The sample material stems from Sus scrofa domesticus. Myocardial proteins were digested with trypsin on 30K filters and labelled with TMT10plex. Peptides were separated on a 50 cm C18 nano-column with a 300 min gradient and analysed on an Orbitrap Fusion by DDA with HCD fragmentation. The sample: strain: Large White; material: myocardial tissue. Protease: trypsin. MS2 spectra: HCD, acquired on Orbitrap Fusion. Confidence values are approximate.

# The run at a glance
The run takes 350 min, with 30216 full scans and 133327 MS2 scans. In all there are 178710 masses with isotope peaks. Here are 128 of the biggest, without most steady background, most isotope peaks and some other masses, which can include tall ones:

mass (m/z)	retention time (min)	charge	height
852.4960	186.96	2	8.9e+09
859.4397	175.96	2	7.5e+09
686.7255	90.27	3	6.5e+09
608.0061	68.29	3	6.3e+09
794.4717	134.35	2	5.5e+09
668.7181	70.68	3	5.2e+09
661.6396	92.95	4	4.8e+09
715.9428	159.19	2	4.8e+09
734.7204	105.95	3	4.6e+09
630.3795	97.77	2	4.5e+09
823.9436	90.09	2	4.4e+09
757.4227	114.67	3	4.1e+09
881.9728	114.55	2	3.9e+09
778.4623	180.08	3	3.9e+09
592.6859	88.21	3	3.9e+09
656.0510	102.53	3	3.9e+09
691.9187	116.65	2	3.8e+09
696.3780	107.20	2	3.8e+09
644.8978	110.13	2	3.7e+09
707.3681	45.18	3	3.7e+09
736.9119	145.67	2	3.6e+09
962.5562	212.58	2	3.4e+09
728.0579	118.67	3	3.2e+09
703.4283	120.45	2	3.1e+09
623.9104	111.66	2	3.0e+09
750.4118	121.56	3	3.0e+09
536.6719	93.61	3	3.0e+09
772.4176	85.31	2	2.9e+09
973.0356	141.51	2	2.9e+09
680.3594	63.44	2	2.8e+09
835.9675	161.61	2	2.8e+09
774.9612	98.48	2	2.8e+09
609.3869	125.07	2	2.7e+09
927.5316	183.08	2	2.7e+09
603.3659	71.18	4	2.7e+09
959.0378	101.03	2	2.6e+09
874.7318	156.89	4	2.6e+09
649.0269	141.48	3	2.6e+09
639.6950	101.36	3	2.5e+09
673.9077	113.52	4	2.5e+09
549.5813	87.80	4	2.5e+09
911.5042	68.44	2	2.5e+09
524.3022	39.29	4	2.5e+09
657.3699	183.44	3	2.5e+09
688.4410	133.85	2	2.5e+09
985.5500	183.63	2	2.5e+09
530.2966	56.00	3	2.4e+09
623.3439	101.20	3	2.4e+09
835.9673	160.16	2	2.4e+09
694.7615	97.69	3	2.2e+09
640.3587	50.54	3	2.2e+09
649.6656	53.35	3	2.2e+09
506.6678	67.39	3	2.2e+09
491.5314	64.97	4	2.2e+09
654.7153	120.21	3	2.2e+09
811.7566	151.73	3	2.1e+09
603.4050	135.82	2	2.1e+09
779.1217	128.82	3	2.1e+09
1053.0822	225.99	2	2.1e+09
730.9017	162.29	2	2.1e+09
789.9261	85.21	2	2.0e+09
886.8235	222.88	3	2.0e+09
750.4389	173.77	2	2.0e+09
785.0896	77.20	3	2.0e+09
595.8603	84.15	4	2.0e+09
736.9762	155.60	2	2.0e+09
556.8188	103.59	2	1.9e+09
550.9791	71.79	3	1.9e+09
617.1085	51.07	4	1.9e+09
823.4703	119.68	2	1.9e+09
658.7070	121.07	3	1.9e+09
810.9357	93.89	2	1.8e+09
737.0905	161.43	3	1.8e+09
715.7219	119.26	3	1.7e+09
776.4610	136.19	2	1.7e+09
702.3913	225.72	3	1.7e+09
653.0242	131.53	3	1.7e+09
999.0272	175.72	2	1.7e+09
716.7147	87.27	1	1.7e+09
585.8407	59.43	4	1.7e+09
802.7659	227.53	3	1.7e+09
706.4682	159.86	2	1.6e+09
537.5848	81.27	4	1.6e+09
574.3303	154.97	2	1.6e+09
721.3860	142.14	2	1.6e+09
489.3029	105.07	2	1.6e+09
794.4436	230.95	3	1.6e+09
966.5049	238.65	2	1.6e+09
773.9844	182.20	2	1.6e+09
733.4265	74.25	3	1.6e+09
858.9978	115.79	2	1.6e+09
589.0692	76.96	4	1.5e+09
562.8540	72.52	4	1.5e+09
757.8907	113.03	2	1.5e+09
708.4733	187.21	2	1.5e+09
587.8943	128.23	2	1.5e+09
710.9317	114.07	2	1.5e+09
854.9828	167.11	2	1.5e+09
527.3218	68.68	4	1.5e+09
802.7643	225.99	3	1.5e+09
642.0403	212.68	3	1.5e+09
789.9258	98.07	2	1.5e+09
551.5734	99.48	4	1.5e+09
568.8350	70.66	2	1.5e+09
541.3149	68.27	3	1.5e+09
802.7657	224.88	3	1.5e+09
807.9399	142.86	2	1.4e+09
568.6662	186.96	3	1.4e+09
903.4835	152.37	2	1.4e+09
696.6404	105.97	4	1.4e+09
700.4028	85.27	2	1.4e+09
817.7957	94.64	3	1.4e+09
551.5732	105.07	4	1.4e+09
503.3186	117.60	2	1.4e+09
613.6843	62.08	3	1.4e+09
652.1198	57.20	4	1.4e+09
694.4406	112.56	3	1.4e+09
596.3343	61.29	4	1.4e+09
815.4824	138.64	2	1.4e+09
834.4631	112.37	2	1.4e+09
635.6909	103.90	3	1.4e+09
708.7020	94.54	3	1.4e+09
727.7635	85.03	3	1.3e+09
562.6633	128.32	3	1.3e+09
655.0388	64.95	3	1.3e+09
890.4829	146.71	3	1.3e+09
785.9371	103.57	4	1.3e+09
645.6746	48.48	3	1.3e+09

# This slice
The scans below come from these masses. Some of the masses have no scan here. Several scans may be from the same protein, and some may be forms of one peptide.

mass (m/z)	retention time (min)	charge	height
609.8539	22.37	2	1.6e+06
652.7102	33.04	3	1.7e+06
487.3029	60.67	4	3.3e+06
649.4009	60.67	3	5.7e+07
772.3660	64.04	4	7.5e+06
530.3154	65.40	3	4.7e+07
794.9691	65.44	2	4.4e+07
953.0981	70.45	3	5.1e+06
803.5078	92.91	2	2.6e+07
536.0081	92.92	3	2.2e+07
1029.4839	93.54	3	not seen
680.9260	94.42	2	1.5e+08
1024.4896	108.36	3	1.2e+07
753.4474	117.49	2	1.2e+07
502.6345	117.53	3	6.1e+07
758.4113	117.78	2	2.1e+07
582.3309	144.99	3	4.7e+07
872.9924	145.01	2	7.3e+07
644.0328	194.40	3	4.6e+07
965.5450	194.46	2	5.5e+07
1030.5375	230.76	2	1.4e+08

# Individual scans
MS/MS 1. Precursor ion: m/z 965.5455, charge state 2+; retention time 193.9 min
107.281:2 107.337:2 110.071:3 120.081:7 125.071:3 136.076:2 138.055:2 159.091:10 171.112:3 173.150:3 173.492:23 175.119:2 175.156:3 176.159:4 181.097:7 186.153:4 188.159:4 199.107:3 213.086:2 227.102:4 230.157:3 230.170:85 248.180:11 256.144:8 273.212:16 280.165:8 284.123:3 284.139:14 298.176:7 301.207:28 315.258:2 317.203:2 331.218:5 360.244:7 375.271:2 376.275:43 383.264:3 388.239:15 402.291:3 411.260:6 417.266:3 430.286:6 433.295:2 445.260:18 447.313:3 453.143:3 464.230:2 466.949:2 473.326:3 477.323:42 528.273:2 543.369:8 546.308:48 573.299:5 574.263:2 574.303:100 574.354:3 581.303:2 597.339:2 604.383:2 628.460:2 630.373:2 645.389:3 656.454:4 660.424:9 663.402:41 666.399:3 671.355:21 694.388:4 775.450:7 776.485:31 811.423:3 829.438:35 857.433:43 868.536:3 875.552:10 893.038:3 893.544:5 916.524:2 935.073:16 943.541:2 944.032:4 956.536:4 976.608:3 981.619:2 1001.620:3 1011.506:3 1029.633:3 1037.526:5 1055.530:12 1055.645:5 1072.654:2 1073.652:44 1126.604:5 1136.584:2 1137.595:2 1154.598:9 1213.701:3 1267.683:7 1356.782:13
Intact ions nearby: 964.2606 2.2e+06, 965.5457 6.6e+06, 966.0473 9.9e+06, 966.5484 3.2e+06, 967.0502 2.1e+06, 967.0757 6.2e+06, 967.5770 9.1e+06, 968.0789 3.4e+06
Plausible peptides:
* (+229.16)-ASGEPWPTVLWTK(+229.16) | 0.99
Source protein: Titin (A0A8D1CN76)
Fragment matches:
m/z 159.091: imm. W
m/z 171.112: internal PT-CO
m/z 181.097: internal PT-H2O
m/z 199.107: internal PT
m/z 227.102: internal EP
m/z 230.170: whole tag
m/z 256.144: internal PW-CO
m/z 273.212: a1
m/z 280.165: internal PTV-H2O
m/z 284.123: internal GEP
m/z 284.139: internal PW
m/z 298.176: internal PTV
m/z 301.207: b1
m/z 360.244: a2
m/z 376.275: y1
m/z 388.239: b2
m/z 411.260: internal PTVL
m/z 417.266: a3
m/z 445.260: b3
m/z 477.323: y2
m/z 546.308: a4
m/z 574.303: b4
m/z 581.303: internal PWPTV
m/z 597.339: internal PTVLW
m/z 630.373: y8^2+
m/z 645.389: y3-H2O
m/z 663.402: y3
m/z 671.355: b5
m/z 694.388: internal PWPTVL
m/z 776.485: y4
m/z 829.438: a6
m/z 857.433: b6
m/z 875.552: y5
m/z 956.536: prec-H2O^2+
m/z 976.608: y6
m/z 1037.526: b8-H2O
m/z 1055.530: b8
m/z 1055.645: y7-H2O
m/z 1073.652: y7
m/z 1126.604: a9
m/z 1136.584: b9-H2O
m/z 1137.595: b9-H2O 13C
m/z 1154.598: b9
m/z 1267.683: b10
m/z 1356.782: y9

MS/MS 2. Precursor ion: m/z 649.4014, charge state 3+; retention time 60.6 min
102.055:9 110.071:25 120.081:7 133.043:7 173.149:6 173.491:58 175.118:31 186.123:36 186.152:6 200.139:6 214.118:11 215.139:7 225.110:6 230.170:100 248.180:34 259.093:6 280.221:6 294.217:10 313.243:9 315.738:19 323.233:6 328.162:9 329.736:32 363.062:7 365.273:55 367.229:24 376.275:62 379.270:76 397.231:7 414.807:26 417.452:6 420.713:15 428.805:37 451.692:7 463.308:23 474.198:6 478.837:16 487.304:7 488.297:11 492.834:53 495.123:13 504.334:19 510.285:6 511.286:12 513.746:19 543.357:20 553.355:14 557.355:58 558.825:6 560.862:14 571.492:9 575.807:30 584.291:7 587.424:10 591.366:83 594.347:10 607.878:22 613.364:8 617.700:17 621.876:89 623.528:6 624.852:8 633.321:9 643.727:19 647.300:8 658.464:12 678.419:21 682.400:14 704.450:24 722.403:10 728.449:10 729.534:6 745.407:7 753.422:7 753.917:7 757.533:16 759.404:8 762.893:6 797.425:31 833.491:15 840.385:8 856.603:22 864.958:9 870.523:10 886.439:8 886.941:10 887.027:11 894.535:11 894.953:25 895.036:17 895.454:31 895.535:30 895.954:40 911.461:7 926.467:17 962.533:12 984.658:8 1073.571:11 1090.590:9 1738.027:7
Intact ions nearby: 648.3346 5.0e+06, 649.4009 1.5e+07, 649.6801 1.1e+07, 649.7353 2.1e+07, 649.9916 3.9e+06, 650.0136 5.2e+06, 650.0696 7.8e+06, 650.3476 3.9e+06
Plausible peptides:
* (+229.16)-K(+229.16)AVVQEEISQK(+229.16) | 0.99
Source protein: Titin (A0A8D1CN76)
Fragment matches:
m/z 102.055: imm. E
m/z 230.170: whole tag
m/z 294.217: b1^2+
m/z 329.736: b2^2+
m/z 376.275: y1
m/z 379.270: b3^2+
m/z 428.805: b4^2+
m/z 487.304: y2-NH3
m/z 492.834: b5^2+
m/z 504.334: y2
m/z 557.355: b6^2+
m/z 587.424: b1
m/z 591.366: y3
m/z 613.364: b7-NH3^2+
m/z 621.876: b7^2+
m/z 643.727: prec-NH3^3+
m/z 658.464: b2
m/z 678.419: b8^2+
m/z 704.450: y4
m/z 729.534: a3
m/z 757.533: b3
m/z 833.491: y5
m/z 856.603: b4
m/z 962.533: y6
m/z 984.658: b5
m/z 1073.571: y7-NH3
m/z 1090.590: y7

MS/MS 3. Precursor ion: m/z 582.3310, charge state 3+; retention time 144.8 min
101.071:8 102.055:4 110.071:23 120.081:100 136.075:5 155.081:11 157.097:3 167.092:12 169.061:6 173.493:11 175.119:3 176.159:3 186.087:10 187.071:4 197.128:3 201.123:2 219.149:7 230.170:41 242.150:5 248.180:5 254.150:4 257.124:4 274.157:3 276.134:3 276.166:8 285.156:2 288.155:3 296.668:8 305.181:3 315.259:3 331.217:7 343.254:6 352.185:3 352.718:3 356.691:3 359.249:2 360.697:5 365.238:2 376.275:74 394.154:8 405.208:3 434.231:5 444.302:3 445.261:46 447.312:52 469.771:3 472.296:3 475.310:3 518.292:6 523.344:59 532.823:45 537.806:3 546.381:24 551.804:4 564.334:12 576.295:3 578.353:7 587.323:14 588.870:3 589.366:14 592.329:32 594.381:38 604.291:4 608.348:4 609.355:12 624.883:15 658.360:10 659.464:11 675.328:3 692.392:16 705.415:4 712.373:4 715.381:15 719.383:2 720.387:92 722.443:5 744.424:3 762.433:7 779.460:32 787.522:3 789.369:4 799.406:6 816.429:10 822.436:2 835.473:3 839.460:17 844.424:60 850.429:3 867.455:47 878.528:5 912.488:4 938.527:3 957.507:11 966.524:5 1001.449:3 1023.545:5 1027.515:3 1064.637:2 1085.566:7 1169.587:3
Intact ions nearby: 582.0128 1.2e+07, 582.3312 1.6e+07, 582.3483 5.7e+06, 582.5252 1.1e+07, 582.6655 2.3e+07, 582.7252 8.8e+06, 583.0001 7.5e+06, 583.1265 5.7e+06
Plausible peptides:
* (+229.16)-TNFQFVGQAFK(+229.16) | 0.99
Source protein: Titin (A0A8D1CN76)
Fragment matches:
m/z 101.071: imm. Q
m/z 120.081: imm. F
m/z 157.097: internal VG
m/z 186.087: internal GQ
m/z 230.170: whole tag
m/z 257.124: internal GQA
m/z 276.134: internal FQ
m/z 285.156: internal VGQ
m/z 331.217: b1
m/z 359.249: y1-NH3
m/z 376.275: y1
m/z 445.261: b2
m/z 523.344: y2
m/z 564.334: a3
m/z 592.329: b3
m/z 594.381: y3
m/z 692.392: a4
m/z 705.415: y4-NH3
m/z 720.387: b4
m/z 722.443: y4
m/z 762.433: y5-NH3
m/z 779.460: y5
m/z 839.460: a5
m/z 850.429: b5-NH3
m/z 867.455: b5
m/z 878.528: y6
m/z 938.527: a6
m/z 966.524: b6
m/z 1023.545: b7
Likely co-fragmented peptide: (+229.16)-LEDAGEIQLVAK(+229.16)/3 at m/z 582.01, with y2 447.312, b2 472.296, y3 546.381, b3 587.323, b4 658.360, y4 659.464, b5 715.381, y5 787.522, b6 844.424, b7 957.507, b8 1085.566

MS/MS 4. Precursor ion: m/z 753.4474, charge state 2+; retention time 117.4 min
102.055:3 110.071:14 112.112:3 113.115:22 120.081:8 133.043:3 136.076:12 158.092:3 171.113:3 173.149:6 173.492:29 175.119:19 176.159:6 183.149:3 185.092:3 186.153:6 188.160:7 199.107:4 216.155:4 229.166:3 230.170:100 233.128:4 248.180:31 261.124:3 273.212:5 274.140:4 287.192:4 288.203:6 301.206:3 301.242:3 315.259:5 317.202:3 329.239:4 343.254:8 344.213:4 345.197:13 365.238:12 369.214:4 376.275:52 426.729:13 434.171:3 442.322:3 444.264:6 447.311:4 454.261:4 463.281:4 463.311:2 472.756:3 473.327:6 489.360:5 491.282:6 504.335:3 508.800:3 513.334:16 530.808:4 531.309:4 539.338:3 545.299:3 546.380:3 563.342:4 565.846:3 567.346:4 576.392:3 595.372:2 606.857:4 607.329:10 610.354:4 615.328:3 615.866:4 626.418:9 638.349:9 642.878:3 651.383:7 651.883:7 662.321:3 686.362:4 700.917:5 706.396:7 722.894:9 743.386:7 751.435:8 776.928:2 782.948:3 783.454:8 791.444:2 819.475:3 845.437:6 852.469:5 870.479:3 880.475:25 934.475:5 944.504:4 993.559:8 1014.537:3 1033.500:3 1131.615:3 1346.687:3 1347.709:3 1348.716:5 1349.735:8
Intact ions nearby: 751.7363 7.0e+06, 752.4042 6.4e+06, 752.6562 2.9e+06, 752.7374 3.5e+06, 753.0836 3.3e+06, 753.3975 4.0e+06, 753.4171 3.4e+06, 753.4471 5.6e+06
Plausible peptides:
* (+229.16)-GGFFLEIHK(+229.16) | 0.99
Source protein: Titin (A0A8D1CN76)
Fragment matches:
m/z 102.055: imm. E
m/z 110.071: imm. H
m/z 120.081: imm. F
m/z 230.170: whole tag
m/z 287.192: b1
m/z 344.213: b2
m/z 376.275: y1
m/z 463.281: a3
m/z 491.282: b3
m/z 513.334: y2
m/z 610.354: y8^2+
m/z 626.418: y3
m/z 638.349: b4
m/z 751.435: b5
m/z 880.475: b6
m/z 993.559: b7

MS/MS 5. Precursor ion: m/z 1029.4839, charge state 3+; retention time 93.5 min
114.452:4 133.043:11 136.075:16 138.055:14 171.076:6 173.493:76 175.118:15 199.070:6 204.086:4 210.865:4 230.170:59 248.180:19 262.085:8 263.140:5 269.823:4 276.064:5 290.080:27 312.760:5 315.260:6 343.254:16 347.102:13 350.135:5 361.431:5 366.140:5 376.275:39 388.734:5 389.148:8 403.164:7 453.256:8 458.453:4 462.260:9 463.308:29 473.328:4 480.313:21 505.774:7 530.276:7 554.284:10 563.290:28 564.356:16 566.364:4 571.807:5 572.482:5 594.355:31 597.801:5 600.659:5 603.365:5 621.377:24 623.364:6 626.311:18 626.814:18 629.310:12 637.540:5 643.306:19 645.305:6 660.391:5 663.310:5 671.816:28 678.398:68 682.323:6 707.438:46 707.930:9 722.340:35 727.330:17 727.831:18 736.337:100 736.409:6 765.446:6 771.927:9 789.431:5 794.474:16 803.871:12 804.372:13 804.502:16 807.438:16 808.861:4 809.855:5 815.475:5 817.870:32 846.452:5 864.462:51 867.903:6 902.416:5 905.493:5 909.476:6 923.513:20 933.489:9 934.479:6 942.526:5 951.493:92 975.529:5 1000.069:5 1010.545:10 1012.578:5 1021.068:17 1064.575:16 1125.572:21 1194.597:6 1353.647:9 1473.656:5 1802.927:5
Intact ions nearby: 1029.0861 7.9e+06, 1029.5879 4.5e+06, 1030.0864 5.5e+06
Plausible peptides:
* (+229.16)-IHNLSESDC(+57.02)GEYVC(+57.02)EISGEGGTSK(+229.16) | 0.99
Source protein: Titin (A0A8D1CN76)
Fragment matches:
m/z 133.043: imm. C(cam)
m/z 136.075: imm. Y
m/z 230.170: whole tag
m/z 262.085: internal C(+57.02)E-CO
m/z 263.140: internal YV
m/z 276.064: internal DC(+57.02)
m/z 290.080: internal C(+57.02)E
m/z 315.260: a1
m/z 343.254: b1
m/z 347.102: internal C(+57.02)GE
m/z 350.135: internal GEY
m/z 376.275: y1
m/z 388.734: b5-H2O^2+
m/z 389.148: internal VC(+57.02)E
m/z 403.164: internal C(+57.02)EI
m/z 453.256: b6-H2O^2+
m/z 462.260: b6^2+
m/z 463.308: y2
m/z 480.313: b2
m/z 505.774: b7^2+
m/z 554.284: b8-H2O^2+
m/z 563.290: b8^2+
m/z 564.356: y3
m/z 566.364: a3
m/z 594.355: b3
m/z 603.365: y4-H2O
m/z 621.377: y4
m/z 643.306: b9^2+
m/z 660.391: y5-H2O
m/z 671.816: b10^2+
m/z 678.398: y5
m/z 707.438: b4
m/z 727.330: b11-H2O^2+
m/z 727.831: b11-NH3^2+
m/z 736.337: b11^2+
m/z 789.431: y6-H2O
m/z 794.474: b5
m/z 807.438: y6
m/z 808.861: b12-H2O^2+
m/z 817.870: b12^2+
m/z 846.452: y7-H2O
m/z 864.462: y7
m/z 923.513: b6
m/z 933.489: y8-H2O
m/z 951.493: y8
m/z 1010.545: b7
m/z 1064.575: y9
m/z 1125.572: b8
m/z 1353.647: y11

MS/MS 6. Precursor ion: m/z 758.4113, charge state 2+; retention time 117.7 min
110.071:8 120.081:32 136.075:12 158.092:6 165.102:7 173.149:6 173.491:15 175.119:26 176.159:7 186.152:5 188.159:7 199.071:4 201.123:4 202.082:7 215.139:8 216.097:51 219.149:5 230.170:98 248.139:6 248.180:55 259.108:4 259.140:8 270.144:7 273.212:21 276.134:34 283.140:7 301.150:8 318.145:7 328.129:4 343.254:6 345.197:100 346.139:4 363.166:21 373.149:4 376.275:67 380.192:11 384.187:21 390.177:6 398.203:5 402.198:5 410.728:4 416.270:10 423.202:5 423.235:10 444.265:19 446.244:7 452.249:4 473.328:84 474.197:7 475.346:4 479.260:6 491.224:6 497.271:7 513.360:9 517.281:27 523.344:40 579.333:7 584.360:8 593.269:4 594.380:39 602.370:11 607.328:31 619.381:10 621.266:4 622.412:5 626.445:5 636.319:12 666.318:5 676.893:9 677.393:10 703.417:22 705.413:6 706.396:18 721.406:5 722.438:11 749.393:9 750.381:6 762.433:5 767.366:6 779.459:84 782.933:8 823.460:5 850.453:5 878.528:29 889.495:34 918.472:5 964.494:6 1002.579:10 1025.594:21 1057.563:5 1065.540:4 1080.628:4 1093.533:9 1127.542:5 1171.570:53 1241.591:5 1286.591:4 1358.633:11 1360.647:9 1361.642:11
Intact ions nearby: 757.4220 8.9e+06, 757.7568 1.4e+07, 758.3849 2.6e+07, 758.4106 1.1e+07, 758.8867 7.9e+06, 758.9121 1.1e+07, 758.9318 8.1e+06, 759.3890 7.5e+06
Relative to scan 3, the neutral mass is about 229.16 Da lighter. The peaks in common include scan 3's y1, y2, y3, y4, y5 and y6. Shifted by that mass: that scan's b2 to 216.097, b3 to 363.166, b4 to 491.224.
Plausible peptides:
* TNFQFVGQAFK(+229.16) | 0.99
Source protein: Titin (A0A8D1CN76)
Fragment matches:
m/z 120.081: imm. F
m/z 199.071: b2-NH3
m/z 216.097: b2
m/z 230.170: whole tag
m/z 346.139: b3-NH3
m/z 363.166: b3
m/z 376.275: y1
m/z 390.177: internal NFQ
m/z 423.202: internal FQF
m/z 474.197: b4-NH3
m/z 491.224: b4
m/z 523.344: y2
m/z 594.380: y3
m/z 621.266: b5-NH3
m/z 705.413: y4-NH3
m/z 722.438: y4
m/z 762.433: y5-NH3
m/z 779.459: y5
m/z 878.528: y6
m/z 1025.594: y7

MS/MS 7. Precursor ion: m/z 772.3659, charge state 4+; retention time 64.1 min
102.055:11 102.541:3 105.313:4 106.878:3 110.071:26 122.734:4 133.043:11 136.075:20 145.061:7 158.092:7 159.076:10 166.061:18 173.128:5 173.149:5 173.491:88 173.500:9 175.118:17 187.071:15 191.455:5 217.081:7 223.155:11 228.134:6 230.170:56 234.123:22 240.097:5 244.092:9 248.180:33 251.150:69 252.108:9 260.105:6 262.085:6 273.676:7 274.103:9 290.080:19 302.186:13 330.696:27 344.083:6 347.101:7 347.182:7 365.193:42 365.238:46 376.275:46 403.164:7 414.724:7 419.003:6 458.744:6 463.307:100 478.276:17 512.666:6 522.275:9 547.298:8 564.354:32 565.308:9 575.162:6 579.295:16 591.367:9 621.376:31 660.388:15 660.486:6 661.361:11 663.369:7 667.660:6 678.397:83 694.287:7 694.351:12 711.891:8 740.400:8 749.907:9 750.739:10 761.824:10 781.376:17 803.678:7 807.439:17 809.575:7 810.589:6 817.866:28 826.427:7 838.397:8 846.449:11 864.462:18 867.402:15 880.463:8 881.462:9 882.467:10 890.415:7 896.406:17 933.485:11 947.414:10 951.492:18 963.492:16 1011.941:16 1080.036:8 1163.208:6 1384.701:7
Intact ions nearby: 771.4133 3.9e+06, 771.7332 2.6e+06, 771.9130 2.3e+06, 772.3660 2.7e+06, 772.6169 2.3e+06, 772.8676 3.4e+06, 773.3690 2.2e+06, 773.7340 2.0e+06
The same neutral mass as scan 5, at another charge, but 29 min earlier. Shared peaks include scan 5's y1, y2, y3, y4, y5, y6, y7 and y8.
Plausible peptides:
* (+229.16)-IHNLSESDC(+57.02)GEYVC(+57.02)EISGEGGTSK(+229.16) | 0.99
Source protein: Titin (A0A8D1CN76)
Fragment matches:
m/z 102.055: imm. E
m/z 110.071: imm. H
m/z 133.043: imm. C(cam)
m/z 136.075: imm. Y
m/z 223.155: y2-H2O^2+
m/z 230.170: whole tag
m/z 244.092: internal GEG
m/z 273.676: y3-H2O^2+
m/z 274.103: internal SGE
m/z 302.186: y4-H2O^2+
m/z 330.696: y5-H2O^2+
m/z 347.101: internal C(+57.02)GE
m/z 365.193: internal HNL
m/z 376.275: y1
m/z 403.164: internal C(+57.02)EI
m/z 463.307: y2
m/z 564.354: y3
m/z 621.376: y4
m/z 660.388: y5-H2O
m/z 678.397: y5
m/z 807.439: y6
m/z 817.866: b12^2+
m/z 846.449: y7-H2O
m/z 864.462: y7
m/z 867.402: b13^2+
m/z 933.485: y8-H2O
m/z 947.414: b14^2+
m/z 951.492: y8
m/z 1011.941: b15^2+

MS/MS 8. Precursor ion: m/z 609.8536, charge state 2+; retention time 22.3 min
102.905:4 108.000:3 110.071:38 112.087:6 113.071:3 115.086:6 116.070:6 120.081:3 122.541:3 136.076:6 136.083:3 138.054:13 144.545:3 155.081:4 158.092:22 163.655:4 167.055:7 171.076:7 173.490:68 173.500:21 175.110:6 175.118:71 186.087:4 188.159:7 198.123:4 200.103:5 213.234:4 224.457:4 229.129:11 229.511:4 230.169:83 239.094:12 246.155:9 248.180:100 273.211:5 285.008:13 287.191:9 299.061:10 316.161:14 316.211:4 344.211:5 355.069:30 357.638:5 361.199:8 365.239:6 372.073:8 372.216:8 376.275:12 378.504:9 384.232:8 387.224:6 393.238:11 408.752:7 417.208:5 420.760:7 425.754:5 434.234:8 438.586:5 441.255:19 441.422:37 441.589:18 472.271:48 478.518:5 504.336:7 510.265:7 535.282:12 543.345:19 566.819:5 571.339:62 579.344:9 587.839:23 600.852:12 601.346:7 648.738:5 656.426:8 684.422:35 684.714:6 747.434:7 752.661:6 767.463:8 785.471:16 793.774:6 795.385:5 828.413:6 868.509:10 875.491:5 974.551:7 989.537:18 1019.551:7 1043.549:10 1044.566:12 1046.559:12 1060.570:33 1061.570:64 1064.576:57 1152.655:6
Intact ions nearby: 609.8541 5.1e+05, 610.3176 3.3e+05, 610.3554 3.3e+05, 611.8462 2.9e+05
Plausible peptides:
* (+229.16)-GGQVITTSAR | 0.99
Source protein: Titin (A0A8D1CN76)
Fragment matches:
m/z 112.087: imm. R-NH3
m/z 158.092: y1-NH3
m/z 175.118: y1
m/z 229.129: y2-NH3
m/z 230.169: whole tag
m/z 246.155: y2
m/z 287.191: b1
m/z 316.161: y3-NH3
m/z 344.211: b2
m/z 417.208: y4-NH3
m/z 434.234: y4
m/z 472.271: b3
m/z 535.282: y5
m/z 543.345: a4
m/z 571.339: b4
m/z 600.852: prec-H2O^2+
m/z 656.426: a5
m/z 684.422: b5
m/z 747.434: y7
m/z 767.463: b6-H2O
m/z 785.471: b6
m/z 868.509: b7-H2O
m/z 875.491: y8

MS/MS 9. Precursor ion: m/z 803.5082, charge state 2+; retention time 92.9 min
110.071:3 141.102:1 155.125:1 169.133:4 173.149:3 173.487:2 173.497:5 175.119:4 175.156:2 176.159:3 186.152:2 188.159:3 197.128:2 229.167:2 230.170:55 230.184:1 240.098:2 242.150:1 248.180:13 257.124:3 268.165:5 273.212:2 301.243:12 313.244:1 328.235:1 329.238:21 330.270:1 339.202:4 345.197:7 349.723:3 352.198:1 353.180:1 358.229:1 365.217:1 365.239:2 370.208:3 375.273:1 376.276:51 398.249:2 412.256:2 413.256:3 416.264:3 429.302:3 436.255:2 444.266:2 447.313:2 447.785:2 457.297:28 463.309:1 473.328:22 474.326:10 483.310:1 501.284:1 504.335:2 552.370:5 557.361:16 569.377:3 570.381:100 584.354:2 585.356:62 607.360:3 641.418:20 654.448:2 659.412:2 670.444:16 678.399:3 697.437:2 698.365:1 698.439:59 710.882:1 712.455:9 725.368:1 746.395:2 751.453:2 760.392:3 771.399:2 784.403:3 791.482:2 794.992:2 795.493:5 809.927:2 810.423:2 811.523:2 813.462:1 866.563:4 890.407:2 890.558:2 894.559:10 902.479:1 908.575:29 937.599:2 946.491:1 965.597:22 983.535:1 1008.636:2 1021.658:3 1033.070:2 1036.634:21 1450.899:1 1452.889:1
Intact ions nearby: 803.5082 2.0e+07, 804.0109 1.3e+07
Plausible peptides:
* (+229.16)-VQQLPVAAPPK(+229.16) | 0.99
Source protein: Titin (A0A8D1CN76)
Fragment matches:
m/z 169.133: internal PV-CO
m/z 197.128: internal PV
m/z 230.170: whole tag
m/z 242.150: internal QL
m/z 257.124: internal QQ
m/z 268.165: internal PVA
m/z 301.243: a1
m/z 329.238: b1
m/z 339.202: internal QLP
m/z 370.208: internal QQL
m/z 376.276: y1
m/z 429.302: a2
m/z 436.255: internal PVAAP
m/z 457.297: b2
m/z 473.328: y2
m/z 552.370: y3-H2O
m/z 557.361: a3
m/z 570.381: y3
m/z 585.356: b3
m/z 641.418: y4
m/z 670.444: a4
m/z 698.439: b4
m/z 712.455: y5
m/z 794.992: prec-NH3^2+
m/z 795.493: b5
m/z 811.523: y6
m/z 866.563: a6
m/z 894.559: b6
m/z 908.575: y7
m/z 937.599: a7
m/z 965.597: b7
m/z 1008.636: a8
m/z 1021.658: y8
m/z 1036.634: b8

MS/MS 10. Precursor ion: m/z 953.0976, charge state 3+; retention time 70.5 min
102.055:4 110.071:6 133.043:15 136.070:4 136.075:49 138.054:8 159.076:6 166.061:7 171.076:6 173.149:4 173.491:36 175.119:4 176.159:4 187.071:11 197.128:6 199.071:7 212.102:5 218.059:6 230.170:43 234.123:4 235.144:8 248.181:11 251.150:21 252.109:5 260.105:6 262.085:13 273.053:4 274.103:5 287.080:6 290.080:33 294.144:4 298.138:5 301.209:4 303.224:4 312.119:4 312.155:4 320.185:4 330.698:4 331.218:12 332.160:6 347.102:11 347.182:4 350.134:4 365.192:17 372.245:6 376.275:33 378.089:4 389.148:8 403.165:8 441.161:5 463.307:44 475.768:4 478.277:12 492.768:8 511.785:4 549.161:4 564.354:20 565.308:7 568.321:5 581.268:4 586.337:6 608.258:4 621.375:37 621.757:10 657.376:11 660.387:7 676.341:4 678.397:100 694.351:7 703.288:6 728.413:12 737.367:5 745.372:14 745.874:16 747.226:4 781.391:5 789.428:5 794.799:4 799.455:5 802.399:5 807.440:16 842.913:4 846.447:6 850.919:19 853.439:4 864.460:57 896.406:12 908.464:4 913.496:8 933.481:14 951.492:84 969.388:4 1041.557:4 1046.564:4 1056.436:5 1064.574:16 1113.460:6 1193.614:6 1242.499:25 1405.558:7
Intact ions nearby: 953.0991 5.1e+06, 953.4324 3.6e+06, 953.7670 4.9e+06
Compared with scan 5, the neutral mass is about 229.16 Da lighter. Recurring here: that scan's y2, y3, y4, y5, y6, y7, y8 and y9. Shifted by that mass: that scan's b2 to 251.150, b3 to 365.192, b4 to 478.277, b5 to 565.308, b6 to 694.351.
Plausible peptides:
* IHNLSESDC(+57.02)GEYVC(+57.02)EISGEGGTSK(+229.16) | 0.99
Source protein: Titin (A0A8D1CN76)
Fragment matches:
m/z 102.055: imm. E
m/z 110.071: imm. H
m/z 133.043: imm. C(cam)
m/z 136.075: imm. Y
m/z 159.076: internal GT
m/z 187.071: internal GE
m/z 218.059: internal C(+57.02)G
m/z 230.170: whole tag
m/z 251.150: b2
m/z 252.109: internal HN
m/z 260.105: internal VC(+57.02)
m/z 262.085: internal C(+57.02)E-CO
m/z 274.103: internal SGE
m/z 290.080: internal C(+57.02)E
m/z 330.698: y5-H2O^2+
m/z 347.102: internal C(+57.02)GE
m/z 347.182: b3-H2O
m/z 350.134: internal GEY
m/z 365.192: b3
m/z 376.275: y1
m/z 389.148: internal VC(+57.02)E
m/z 403.165: internal C(+57.02)EI
m/z 463.307: y2
m/z 478.277: b4
m/z 564.354: y3
m/z 565.308: b5
m/z 621.375: y4
m/z 621.757: b11^2+
m/z 660.387: y5-H2O
m/z 676.341: b6-H2O
m/z 678.397: y5
m/z 694.351: b6
m/z 703.288: b12^2+
m/z 789.428: y6-H2O
m/z 807.440: y6
m/z 846.447: y7-H2O
m/z 864.460: y7
m/z 896.406: b8
m/z 933.481: y8-H2O
m/z 951.492: y8
m/z 1046.564: y9-H2O
m/z 1056.436: b9
m/z 1064.574: y9
m/z 1113.460: b10
m/z 1193.614: y10
m/z 1242.499: b11
m/z 1405.558: b12

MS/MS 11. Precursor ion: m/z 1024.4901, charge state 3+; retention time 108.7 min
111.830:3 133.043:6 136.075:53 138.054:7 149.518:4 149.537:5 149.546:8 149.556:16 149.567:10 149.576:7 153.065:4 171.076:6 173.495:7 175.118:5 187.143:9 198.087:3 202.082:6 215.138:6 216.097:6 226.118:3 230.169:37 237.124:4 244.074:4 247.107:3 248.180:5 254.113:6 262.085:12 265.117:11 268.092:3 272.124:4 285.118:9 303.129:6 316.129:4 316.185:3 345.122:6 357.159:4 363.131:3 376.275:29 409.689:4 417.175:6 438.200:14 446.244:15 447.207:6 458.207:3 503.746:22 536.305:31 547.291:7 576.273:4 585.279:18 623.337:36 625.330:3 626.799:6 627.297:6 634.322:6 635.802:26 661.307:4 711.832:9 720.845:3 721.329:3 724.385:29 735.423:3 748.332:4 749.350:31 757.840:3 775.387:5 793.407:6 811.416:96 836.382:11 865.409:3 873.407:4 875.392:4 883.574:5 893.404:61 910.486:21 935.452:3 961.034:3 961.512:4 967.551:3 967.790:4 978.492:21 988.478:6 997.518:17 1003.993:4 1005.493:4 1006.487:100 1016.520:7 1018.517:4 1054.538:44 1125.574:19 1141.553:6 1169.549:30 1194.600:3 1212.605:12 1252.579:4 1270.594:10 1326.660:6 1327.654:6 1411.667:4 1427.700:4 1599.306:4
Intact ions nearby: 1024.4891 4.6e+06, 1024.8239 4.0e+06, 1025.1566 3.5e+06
Plausible peptides:
* (+229.16)-TDTSDSGLYTC(+57.02)TITNSAGSVSTSC(+57.02)K(+229.16) | 0.99
Source protein: Titin (A0A8D1CN76)
Fragment matches:
m/z 133.043: imm. C(cam)
m/z 136.075: imm. Y
m/z 187.143: internal TI-CO
m/z 198.087: internal TN-H2O
m/z 202.082: internal NS
m/z 215.138: internal TI
m/z 216.097: internal TN
m/z 230.169: whole tag
m/z 237.124: internal YT-CO
m/z 244.074: internal TC(+57.02)-H2O
m/z 247.107: internal YT-H2O
m/z 262.085: internal TC(+57.02)
m/z 265.117: internal YT
m/z 285.118: internal TNS-H2O
m/z 303.129: internal TNS
m/z 316.185: internal TIT
m/z 345.122: internal TC(+57.02)T-H2O
m/z 363.131: internal TC(+57.02)T
m/z 376.275: y1
m/z 446.244: b2
m/z 536.305: y2
m/z 547.291: b3
m/z 623.337: y3
m/z 634.322: b4
m/z 724.385: y4
m/z 749.350: b5
m/z 793.407: y5-H2O
m/z 811.416: y5
m/z 836.382: b6
m/z 865.409: a7
m/z 875.392: b7-H2O
m/z 893.404: b7
m/z 910.486: y6
m/z 978.492: a8
m/z 988.478: b8-H2O
m/z 997.518: y7
m/z 1006.487: b8
m/z 1054.538: y8
m/z 1125.574: y9
m/z 1141.553: a9
m/z 1169.549: b9
m/z 1194.600: y10-H2O
m/z 1212.605: y10
m/z 1252.579: b10-H2O
m/z 1270.594: b10
m/z 1326.660: y11
m/z 1327.654: y11 13C
m/z 1427.700: y12

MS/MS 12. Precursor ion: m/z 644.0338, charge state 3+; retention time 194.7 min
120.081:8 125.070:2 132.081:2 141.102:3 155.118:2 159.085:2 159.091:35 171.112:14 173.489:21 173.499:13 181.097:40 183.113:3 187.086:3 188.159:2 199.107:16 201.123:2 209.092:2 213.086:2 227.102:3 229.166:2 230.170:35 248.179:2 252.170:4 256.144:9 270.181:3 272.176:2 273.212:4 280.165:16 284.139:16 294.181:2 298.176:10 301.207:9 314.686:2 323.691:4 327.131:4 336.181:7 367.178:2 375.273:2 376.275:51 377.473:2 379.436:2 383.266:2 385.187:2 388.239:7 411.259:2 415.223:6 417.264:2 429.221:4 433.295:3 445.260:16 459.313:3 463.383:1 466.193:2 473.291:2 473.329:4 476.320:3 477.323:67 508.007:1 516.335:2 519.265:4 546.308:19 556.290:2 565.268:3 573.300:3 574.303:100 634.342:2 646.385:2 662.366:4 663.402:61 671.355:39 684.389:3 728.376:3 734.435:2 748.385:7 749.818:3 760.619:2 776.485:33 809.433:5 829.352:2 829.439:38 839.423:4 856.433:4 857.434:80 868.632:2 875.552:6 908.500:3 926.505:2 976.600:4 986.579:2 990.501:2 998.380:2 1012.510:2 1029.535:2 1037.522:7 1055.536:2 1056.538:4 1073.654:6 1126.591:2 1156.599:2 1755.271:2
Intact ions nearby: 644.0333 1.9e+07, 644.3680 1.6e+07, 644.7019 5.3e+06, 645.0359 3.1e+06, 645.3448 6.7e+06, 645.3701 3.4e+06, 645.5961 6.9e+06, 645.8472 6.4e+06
Same neutral mass as scan 1, at another charge. Shared peaks include that scan's b8, y1, y2, y3, y4, y5, y6 and y7.
Plausible peptides:
* (+229.16)-ASGEPWPTVLWTK(+229.16) | 0.99
Source protein: Titin (A0A8D1CN76)
Fragment matches:
m/z 159.091: imm. W
m/z 171.112: internal PT-CO
m/z 181.097: internal PT-H2O
m/z 183.113: internal TV-H2O
m/z 199.107: internal PT
m/z 201.123: internal TV
m/z 209.092: internal EP-H2O
m/z 227.102: internal EP
m/z 230.170: whole tag
m/z 256.144: internal PW-CO
m/z 273.212: a1
m/z 280.165: internal PTV-H2O
m/z 284.139: internal PW
m/z 298.176: internal PTV
m/z 301.207: b1
m/z 323.691: y3-NH3^2+
m/z 367.178: internal WPT-H2O
m/z 376.275: y1
m/z 385.187: internal WPT
m/z 388.239: b2
m/z 411.259: internal PTVL
m/z 417.264: a3
m/z 445.260: b3
m/z 459.313: y2-H2O
m/z 477.323: y2
m/z 546.308: a4
m/z 556.290: b4-H2O
m/z 574.303: b4
m/z 663.402: y3
m/z 671.355: b5
m/z 776.485: y4
m/z 829.439: a6
m/z 839.423: b6-H2O
m/z 857.434: b6
m/z 875.552: y5
m/z 976.600: y6
m/z 1037.522: b8-H2O
m/z 1055.536: b8
m/z 1073.654: y7

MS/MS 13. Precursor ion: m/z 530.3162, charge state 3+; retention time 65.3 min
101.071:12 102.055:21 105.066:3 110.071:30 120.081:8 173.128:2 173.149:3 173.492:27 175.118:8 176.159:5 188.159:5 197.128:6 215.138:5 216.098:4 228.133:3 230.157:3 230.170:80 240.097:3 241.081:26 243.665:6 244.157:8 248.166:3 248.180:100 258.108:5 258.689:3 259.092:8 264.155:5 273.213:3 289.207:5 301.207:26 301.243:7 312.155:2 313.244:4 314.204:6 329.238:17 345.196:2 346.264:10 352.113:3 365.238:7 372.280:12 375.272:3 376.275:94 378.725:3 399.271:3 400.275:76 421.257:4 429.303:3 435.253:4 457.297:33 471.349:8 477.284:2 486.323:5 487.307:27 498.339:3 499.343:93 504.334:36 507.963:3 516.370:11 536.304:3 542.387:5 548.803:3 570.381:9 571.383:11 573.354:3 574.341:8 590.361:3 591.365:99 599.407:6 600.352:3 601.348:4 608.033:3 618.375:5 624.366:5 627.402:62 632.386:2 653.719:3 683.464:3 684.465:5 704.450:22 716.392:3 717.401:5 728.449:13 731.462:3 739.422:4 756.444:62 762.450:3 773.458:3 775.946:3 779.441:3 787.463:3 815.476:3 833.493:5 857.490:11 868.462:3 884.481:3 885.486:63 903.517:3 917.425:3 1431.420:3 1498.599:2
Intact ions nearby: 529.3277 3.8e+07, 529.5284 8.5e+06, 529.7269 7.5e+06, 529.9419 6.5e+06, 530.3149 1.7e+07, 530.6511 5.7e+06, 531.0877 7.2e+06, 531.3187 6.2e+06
Relative to scan 2, the neutral mass is about 357.26 Da lighter. Shared peaks include scan 2's y1, y2, y3, y4 and y5. Shifted by that mass: scan 2's b2 to 301.207 (b1 here), b3 to 400.275 (b2 here), b4 to 499.343 (b3 here), b5 to 627.402 (b4 here).
Plausible peptides:
* (+229.16)-AVVQEEISQK(+229.16) | 0.99
Source protein: Titin (A0A8D1CN76)
Fragment matches:
m/z 101.071: imm. Q
m/z 102.055: imm. E
m/z 216.098: internal SQ
m/z 228.133: internal VQ
m/z 230.170: whole tag
m/z 240.097: internal QE-H2O
m/z 241.081: internal EE-H2O
m/z 244.157: y2-NH3^2+
m/z 258.108: internal QE
m/z 259.092: internal EE
m/z 273.213: a1
m/z 301.207: b1
m/z 372.280: a2
m/z 376.275: y1
m/z 400.275: b2
m/z 471.349: a3
m/z 486.323: y2-H2O
m/z 487.307: y2-NH3
m/z 499.343: b3
m/z 504.334: y2
m/z 573.354: y3-H2O
m/z 574.341: y3-NH3
m/z 591.365: y3
m/z 599.407: a4
m/z 627.402: b4
m/z 704.450: y4
m/z 728.449: a5
m/z 739.422: b5-NH3
m/z 756.444: b5
m/z 815.476: y5-H2O
m/z 833.493: y5
m/z 857.490: a6
m/z 868.462: b6-NH3
m/z 885.486: b6

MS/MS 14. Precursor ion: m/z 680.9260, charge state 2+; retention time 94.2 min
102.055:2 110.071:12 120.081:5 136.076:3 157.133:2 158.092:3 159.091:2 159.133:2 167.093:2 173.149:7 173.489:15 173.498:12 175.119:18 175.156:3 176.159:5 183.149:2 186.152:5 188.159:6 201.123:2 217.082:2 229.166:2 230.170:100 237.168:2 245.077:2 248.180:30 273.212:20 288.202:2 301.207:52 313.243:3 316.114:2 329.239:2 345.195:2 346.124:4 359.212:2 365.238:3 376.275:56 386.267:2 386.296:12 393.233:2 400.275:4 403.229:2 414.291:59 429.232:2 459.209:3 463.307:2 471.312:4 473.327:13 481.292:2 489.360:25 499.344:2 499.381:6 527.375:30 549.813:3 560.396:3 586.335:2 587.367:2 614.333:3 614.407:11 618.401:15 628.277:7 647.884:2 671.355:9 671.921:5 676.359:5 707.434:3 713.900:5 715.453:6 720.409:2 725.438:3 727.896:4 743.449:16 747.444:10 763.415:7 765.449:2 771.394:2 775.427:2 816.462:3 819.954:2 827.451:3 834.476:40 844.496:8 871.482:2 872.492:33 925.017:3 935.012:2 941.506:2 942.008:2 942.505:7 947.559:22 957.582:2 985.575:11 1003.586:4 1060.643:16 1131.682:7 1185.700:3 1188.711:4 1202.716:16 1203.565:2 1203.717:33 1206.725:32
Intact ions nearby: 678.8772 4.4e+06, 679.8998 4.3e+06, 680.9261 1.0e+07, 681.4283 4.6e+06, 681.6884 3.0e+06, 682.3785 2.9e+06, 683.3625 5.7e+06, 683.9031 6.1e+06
Plausible peptides:
* (+229.16)-ALISEEIK(+229.16) | 0.99
Source protein: Titin (A0A8D1CN76)
Fragment matches:
m/z 102.055: imm. E
m/z 201.123: internal IS
m/z 217.082: internal SE
m/z 230.170: whole tag
m/z 273.212: a1
m/z 301.207: b1
m/z 346.124: internal SEE
m/z 376.275: y1
m/z 386.296: a2
m/z 414.291: b2
m/z 459.209: internal ISEE
m/z 489.360: y2
m/z 499.381: a3
m/z 527.375: b3
m/z 614.407: b4
m/z 618.401: y3
m/z 671.921: prec-H2O^2+
m/z 715.453: a5
m/z 725.438: b5-H2O
m/z 743.449: b5
m/z 747.444: y4
m/z 816.462: y5-H2O
m/z 834.476: y5
m/z 844.496: a6
m/z 872.492: b6
m/z 947.559: y6
m/z 957.582: a7
m/z 985.575: b7
m/z 1060.643: y7

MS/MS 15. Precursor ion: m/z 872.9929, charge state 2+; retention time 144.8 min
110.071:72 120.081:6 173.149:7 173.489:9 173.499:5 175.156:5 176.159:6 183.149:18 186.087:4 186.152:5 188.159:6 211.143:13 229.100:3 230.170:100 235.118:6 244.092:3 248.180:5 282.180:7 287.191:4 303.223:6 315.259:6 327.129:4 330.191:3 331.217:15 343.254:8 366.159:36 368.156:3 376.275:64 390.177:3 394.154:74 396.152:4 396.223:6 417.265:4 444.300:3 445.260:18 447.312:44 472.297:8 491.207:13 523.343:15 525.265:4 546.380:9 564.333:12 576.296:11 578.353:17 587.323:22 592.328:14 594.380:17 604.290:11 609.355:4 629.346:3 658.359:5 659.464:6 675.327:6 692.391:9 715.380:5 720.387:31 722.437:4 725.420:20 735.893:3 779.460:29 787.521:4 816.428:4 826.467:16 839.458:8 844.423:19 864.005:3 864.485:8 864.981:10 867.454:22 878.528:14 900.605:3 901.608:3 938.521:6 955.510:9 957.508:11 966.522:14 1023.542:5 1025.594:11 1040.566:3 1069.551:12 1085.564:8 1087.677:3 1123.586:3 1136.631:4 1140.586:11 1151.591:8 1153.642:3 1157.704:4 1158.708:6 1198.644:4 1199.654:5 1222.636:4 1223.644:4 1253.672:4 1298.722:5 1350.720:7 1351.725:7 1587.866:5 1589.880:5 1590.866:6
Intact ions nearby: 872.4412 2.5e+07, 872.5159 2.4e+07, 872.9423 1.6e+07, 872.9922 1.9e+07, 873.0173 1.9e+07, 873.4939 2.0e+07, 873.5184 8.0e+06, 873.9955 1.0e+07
Same neutral mass as scan 3, at another charge and at about the same time. Shared peaks include scan 3's b6, b7, y1, y2, y3, y4, y5 and y6.
Plausible peptides:
* (+229.16)-TNFQFVGQAFK(+229.16) | 0.99
Source protein: Titin (A0A8D1CN76)
Fragment matches:
m/z 120.081: imm. F
m/z 230.170: whole tag
m/z 303.223: a1
m/z 331.217: b1
m/z 376.275: y1
m/z 390.177: internal NFQ
m/z 417.265: a2
m/z 445.260: b2
m/z 523.343: y2
m/z 564.333: a3
m/z 592.328: b3
m/z 594.380: y3
m/z 692.391: a4
m/z 720.387: b4
m/z 722.437: y4
m/z 779.460: y5
m/z 839.458: a5
m/z 864.485: prec-NH3^2+
m/z 864.981: prec-NH3^2+ 13C
m/z 867.454: b5
m/z 878.528: y6
m/z 938.521: a6
m/z 966.522: b6
m/z 1023.542: b7
m/z 1025.594: y7
m/z 1136.631: y8-NH3
m/z 1222.636: b9
m/z 1223.644: b9 13C
Likely co-fragmented peptide: (+229.16)-LEDAGEIQLVAK(+229.16)/2 at m/z 872.52, with y2 447.312, b2 472.297, y3 546.380, b3 587.323, b4 658.359, y4 659.464, b5 715.380, y5 787.521, b6 844.423, y6 900.605, b7 957.508, b8 1085.564, y9 1157.704, b9 1198.644

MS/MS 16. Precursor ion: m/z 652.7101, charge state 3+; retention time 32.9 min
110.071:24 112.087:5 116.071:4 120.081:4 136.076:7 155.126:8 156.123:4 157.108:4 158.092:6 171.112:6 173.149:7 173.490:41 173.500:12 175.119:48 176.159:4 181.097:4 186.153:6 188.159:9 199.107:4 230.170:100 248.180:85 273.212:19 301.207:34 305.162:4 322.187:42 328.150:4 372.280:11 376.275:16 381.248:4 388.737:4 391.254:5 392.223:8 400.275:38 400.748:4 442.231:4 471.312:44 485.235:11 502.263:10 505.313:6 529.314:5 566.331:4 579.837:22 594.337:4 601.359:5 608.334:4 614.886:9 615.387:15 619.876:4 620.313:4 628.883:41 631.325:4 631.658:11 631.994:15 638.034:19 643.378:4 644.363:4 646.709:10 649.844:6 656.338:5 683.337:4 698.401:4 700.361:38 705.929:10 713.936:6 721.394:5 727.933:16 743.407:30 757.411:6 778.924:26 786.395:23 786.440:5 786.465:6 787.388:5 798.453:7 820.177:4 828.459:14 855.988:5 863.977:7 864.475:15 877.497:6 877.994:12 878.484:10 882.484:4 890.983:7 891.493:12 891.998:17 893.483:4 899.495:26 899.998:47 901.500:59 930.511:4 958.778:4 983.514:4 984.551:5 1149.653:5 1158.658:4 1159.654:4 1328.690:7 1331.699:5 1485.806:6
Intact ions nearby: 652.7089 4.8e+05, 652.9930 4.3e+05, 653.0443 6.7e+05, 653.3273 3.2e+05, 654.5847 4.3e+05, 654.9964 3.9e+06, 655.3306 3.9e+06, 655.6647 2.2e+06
Plausible peptides:
* (+229.16)-AVAPTETK(+229.16)PTPTER | 0.99
Source protein: Titin (A0A8D1CN76)
Fragment matches:
m/z 112.087: imm. R-NH3
m/z 157.108: y1-H2O
m/z 158.092: y1-NH3
m/z 175.119: y1
m/z 230.170: whole tag
m/z 273.212: a1
m/z 301.207: b1
m/z 328.150: internal PTE
m/z 372.280: a2
m/z 400.275: b2
m/z 471.312: b3
m/z 485.235: y4-NH3
m/z 502.263: y4
m/z 529.314: y7^2+
m/z 579.837: y8^2+
m/z 619.876: b8-H2O^2+
m/z 628.883: b8^2+
m/z 644.363: y9^2+
m/z 646.709: prec-H2O^3+
m/z 683.337: y6-NH3
m/z 700.361: y6
m/z 727.933: b10^2+
m/z 743.407: y11^2+
m/z 778.924: y12^2+
m/z 798.453: b6
m/z 828.459: y13^2+
m/z 899.495: b7
m/z 1158.658: y8
m/z 1159.654: y8 13C
m/z 1485.806: y11

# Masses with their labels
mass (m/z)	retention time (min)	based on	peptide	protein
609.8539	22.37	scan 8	(+229.16)-GGQVITTSAR	Titin (A0A8D1CN76)
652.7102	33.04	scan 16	(+229.16)-AVAPTETK(+229.16)PTPTER	Titin (A0A8D1CN76)
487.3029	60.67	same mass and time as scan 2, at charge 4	(+229.16)-K(+229.16)AVVQEEISQK(+229.16)	Titin (A0A8D1CN76)
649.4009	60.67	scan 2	(+229.16)-K(+229.16)AVVQEEISQK(+229.16)	Titin (A0A8D1CN76)
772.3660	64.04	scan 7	(+229.16)-IHNLSESDC(+57.02)GEYVC(+57.02)EISGEGGTSK(+229.16)	Titin (A0A8D1CN76)
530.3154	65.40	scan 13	(+229.16)-AVVQEEISQK(+229.16)	Titin (A0A8D1CN76)
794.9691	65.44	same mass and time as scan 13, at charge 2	(+229.16)-AVVQEEISQK(+229.16)	Titin (A0A8D1CN76)
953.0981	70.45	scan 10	IHNLSESDC(+57.02)GEYVC(+57.02)EISGEGGTSK(+229.16)	Titin (A0A8D1CN76)
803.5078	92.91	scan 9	(+229.16)-VQQLPVAAPPK(+229.16)	Titin (A0A8D1CN76)
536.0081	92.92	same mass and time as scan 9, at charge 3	(+229.16)-VQQLPVAAPPK(+229.16)	Titin (A0A8D1CN76)
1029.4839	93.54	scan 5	(+229.16)-IHNLSESDC(+57.02)GEYVC(+57.02)EISGEGGTSK(+229.16)	Titin (A0A8D1CN76)
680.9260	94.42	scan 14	(+229.16)-ALISEEIK(+229.16)	Titin (A0A8D1CN76)
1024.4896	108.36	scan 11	(+229.16)-TDTSDSGLYTC(+57.02)TITNSAGSVSTSC(+57.02)K(+229.16)	Titin (A0A8D1CN76)
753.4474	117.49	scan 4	(+229.16)-GGFFLEIHK(+229.16)	Titin (A0A8D1CN76)
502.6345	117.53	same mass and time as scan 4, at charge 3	(+229.16)-GGFFLEIHK(+229.16)	Titin (A0A8D1CN76)
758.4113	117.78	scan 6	TNFQFVGQAFK(+229.16)	Titin (A0A8D1CN76)
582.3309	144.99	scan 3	(+229.16)-TNFQFVGQAFK(+229.16)	Titin (A0A8D1CN76)
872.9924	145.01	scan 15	(+229.16)-TNFQFVGQAFK(+229.16)	Titin (A0A8D1CN76)
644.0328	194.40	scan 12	(+229.16)-ASGEPWPTVLWTK(+229.16)	Titin (A0A8D1CN76)
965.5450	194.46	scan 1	(+229.16)-ASGEPWPTVLWTK(+229.16)	Titin (A0A8D1CN76)
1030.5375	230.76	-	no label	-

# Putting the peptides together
- Scans 1, 2, 3, 4, 5, 6, 7, 8, 9, 10, 11, 12, 13, 14, 15 and 16: 11 peptides of Titin (A0A8D1CN76). These scans cover residues 26194-26203, 26294-26318, 26377-26411, 26474-26486, 26504-26537 and 26564-26582 of its 27023 residues.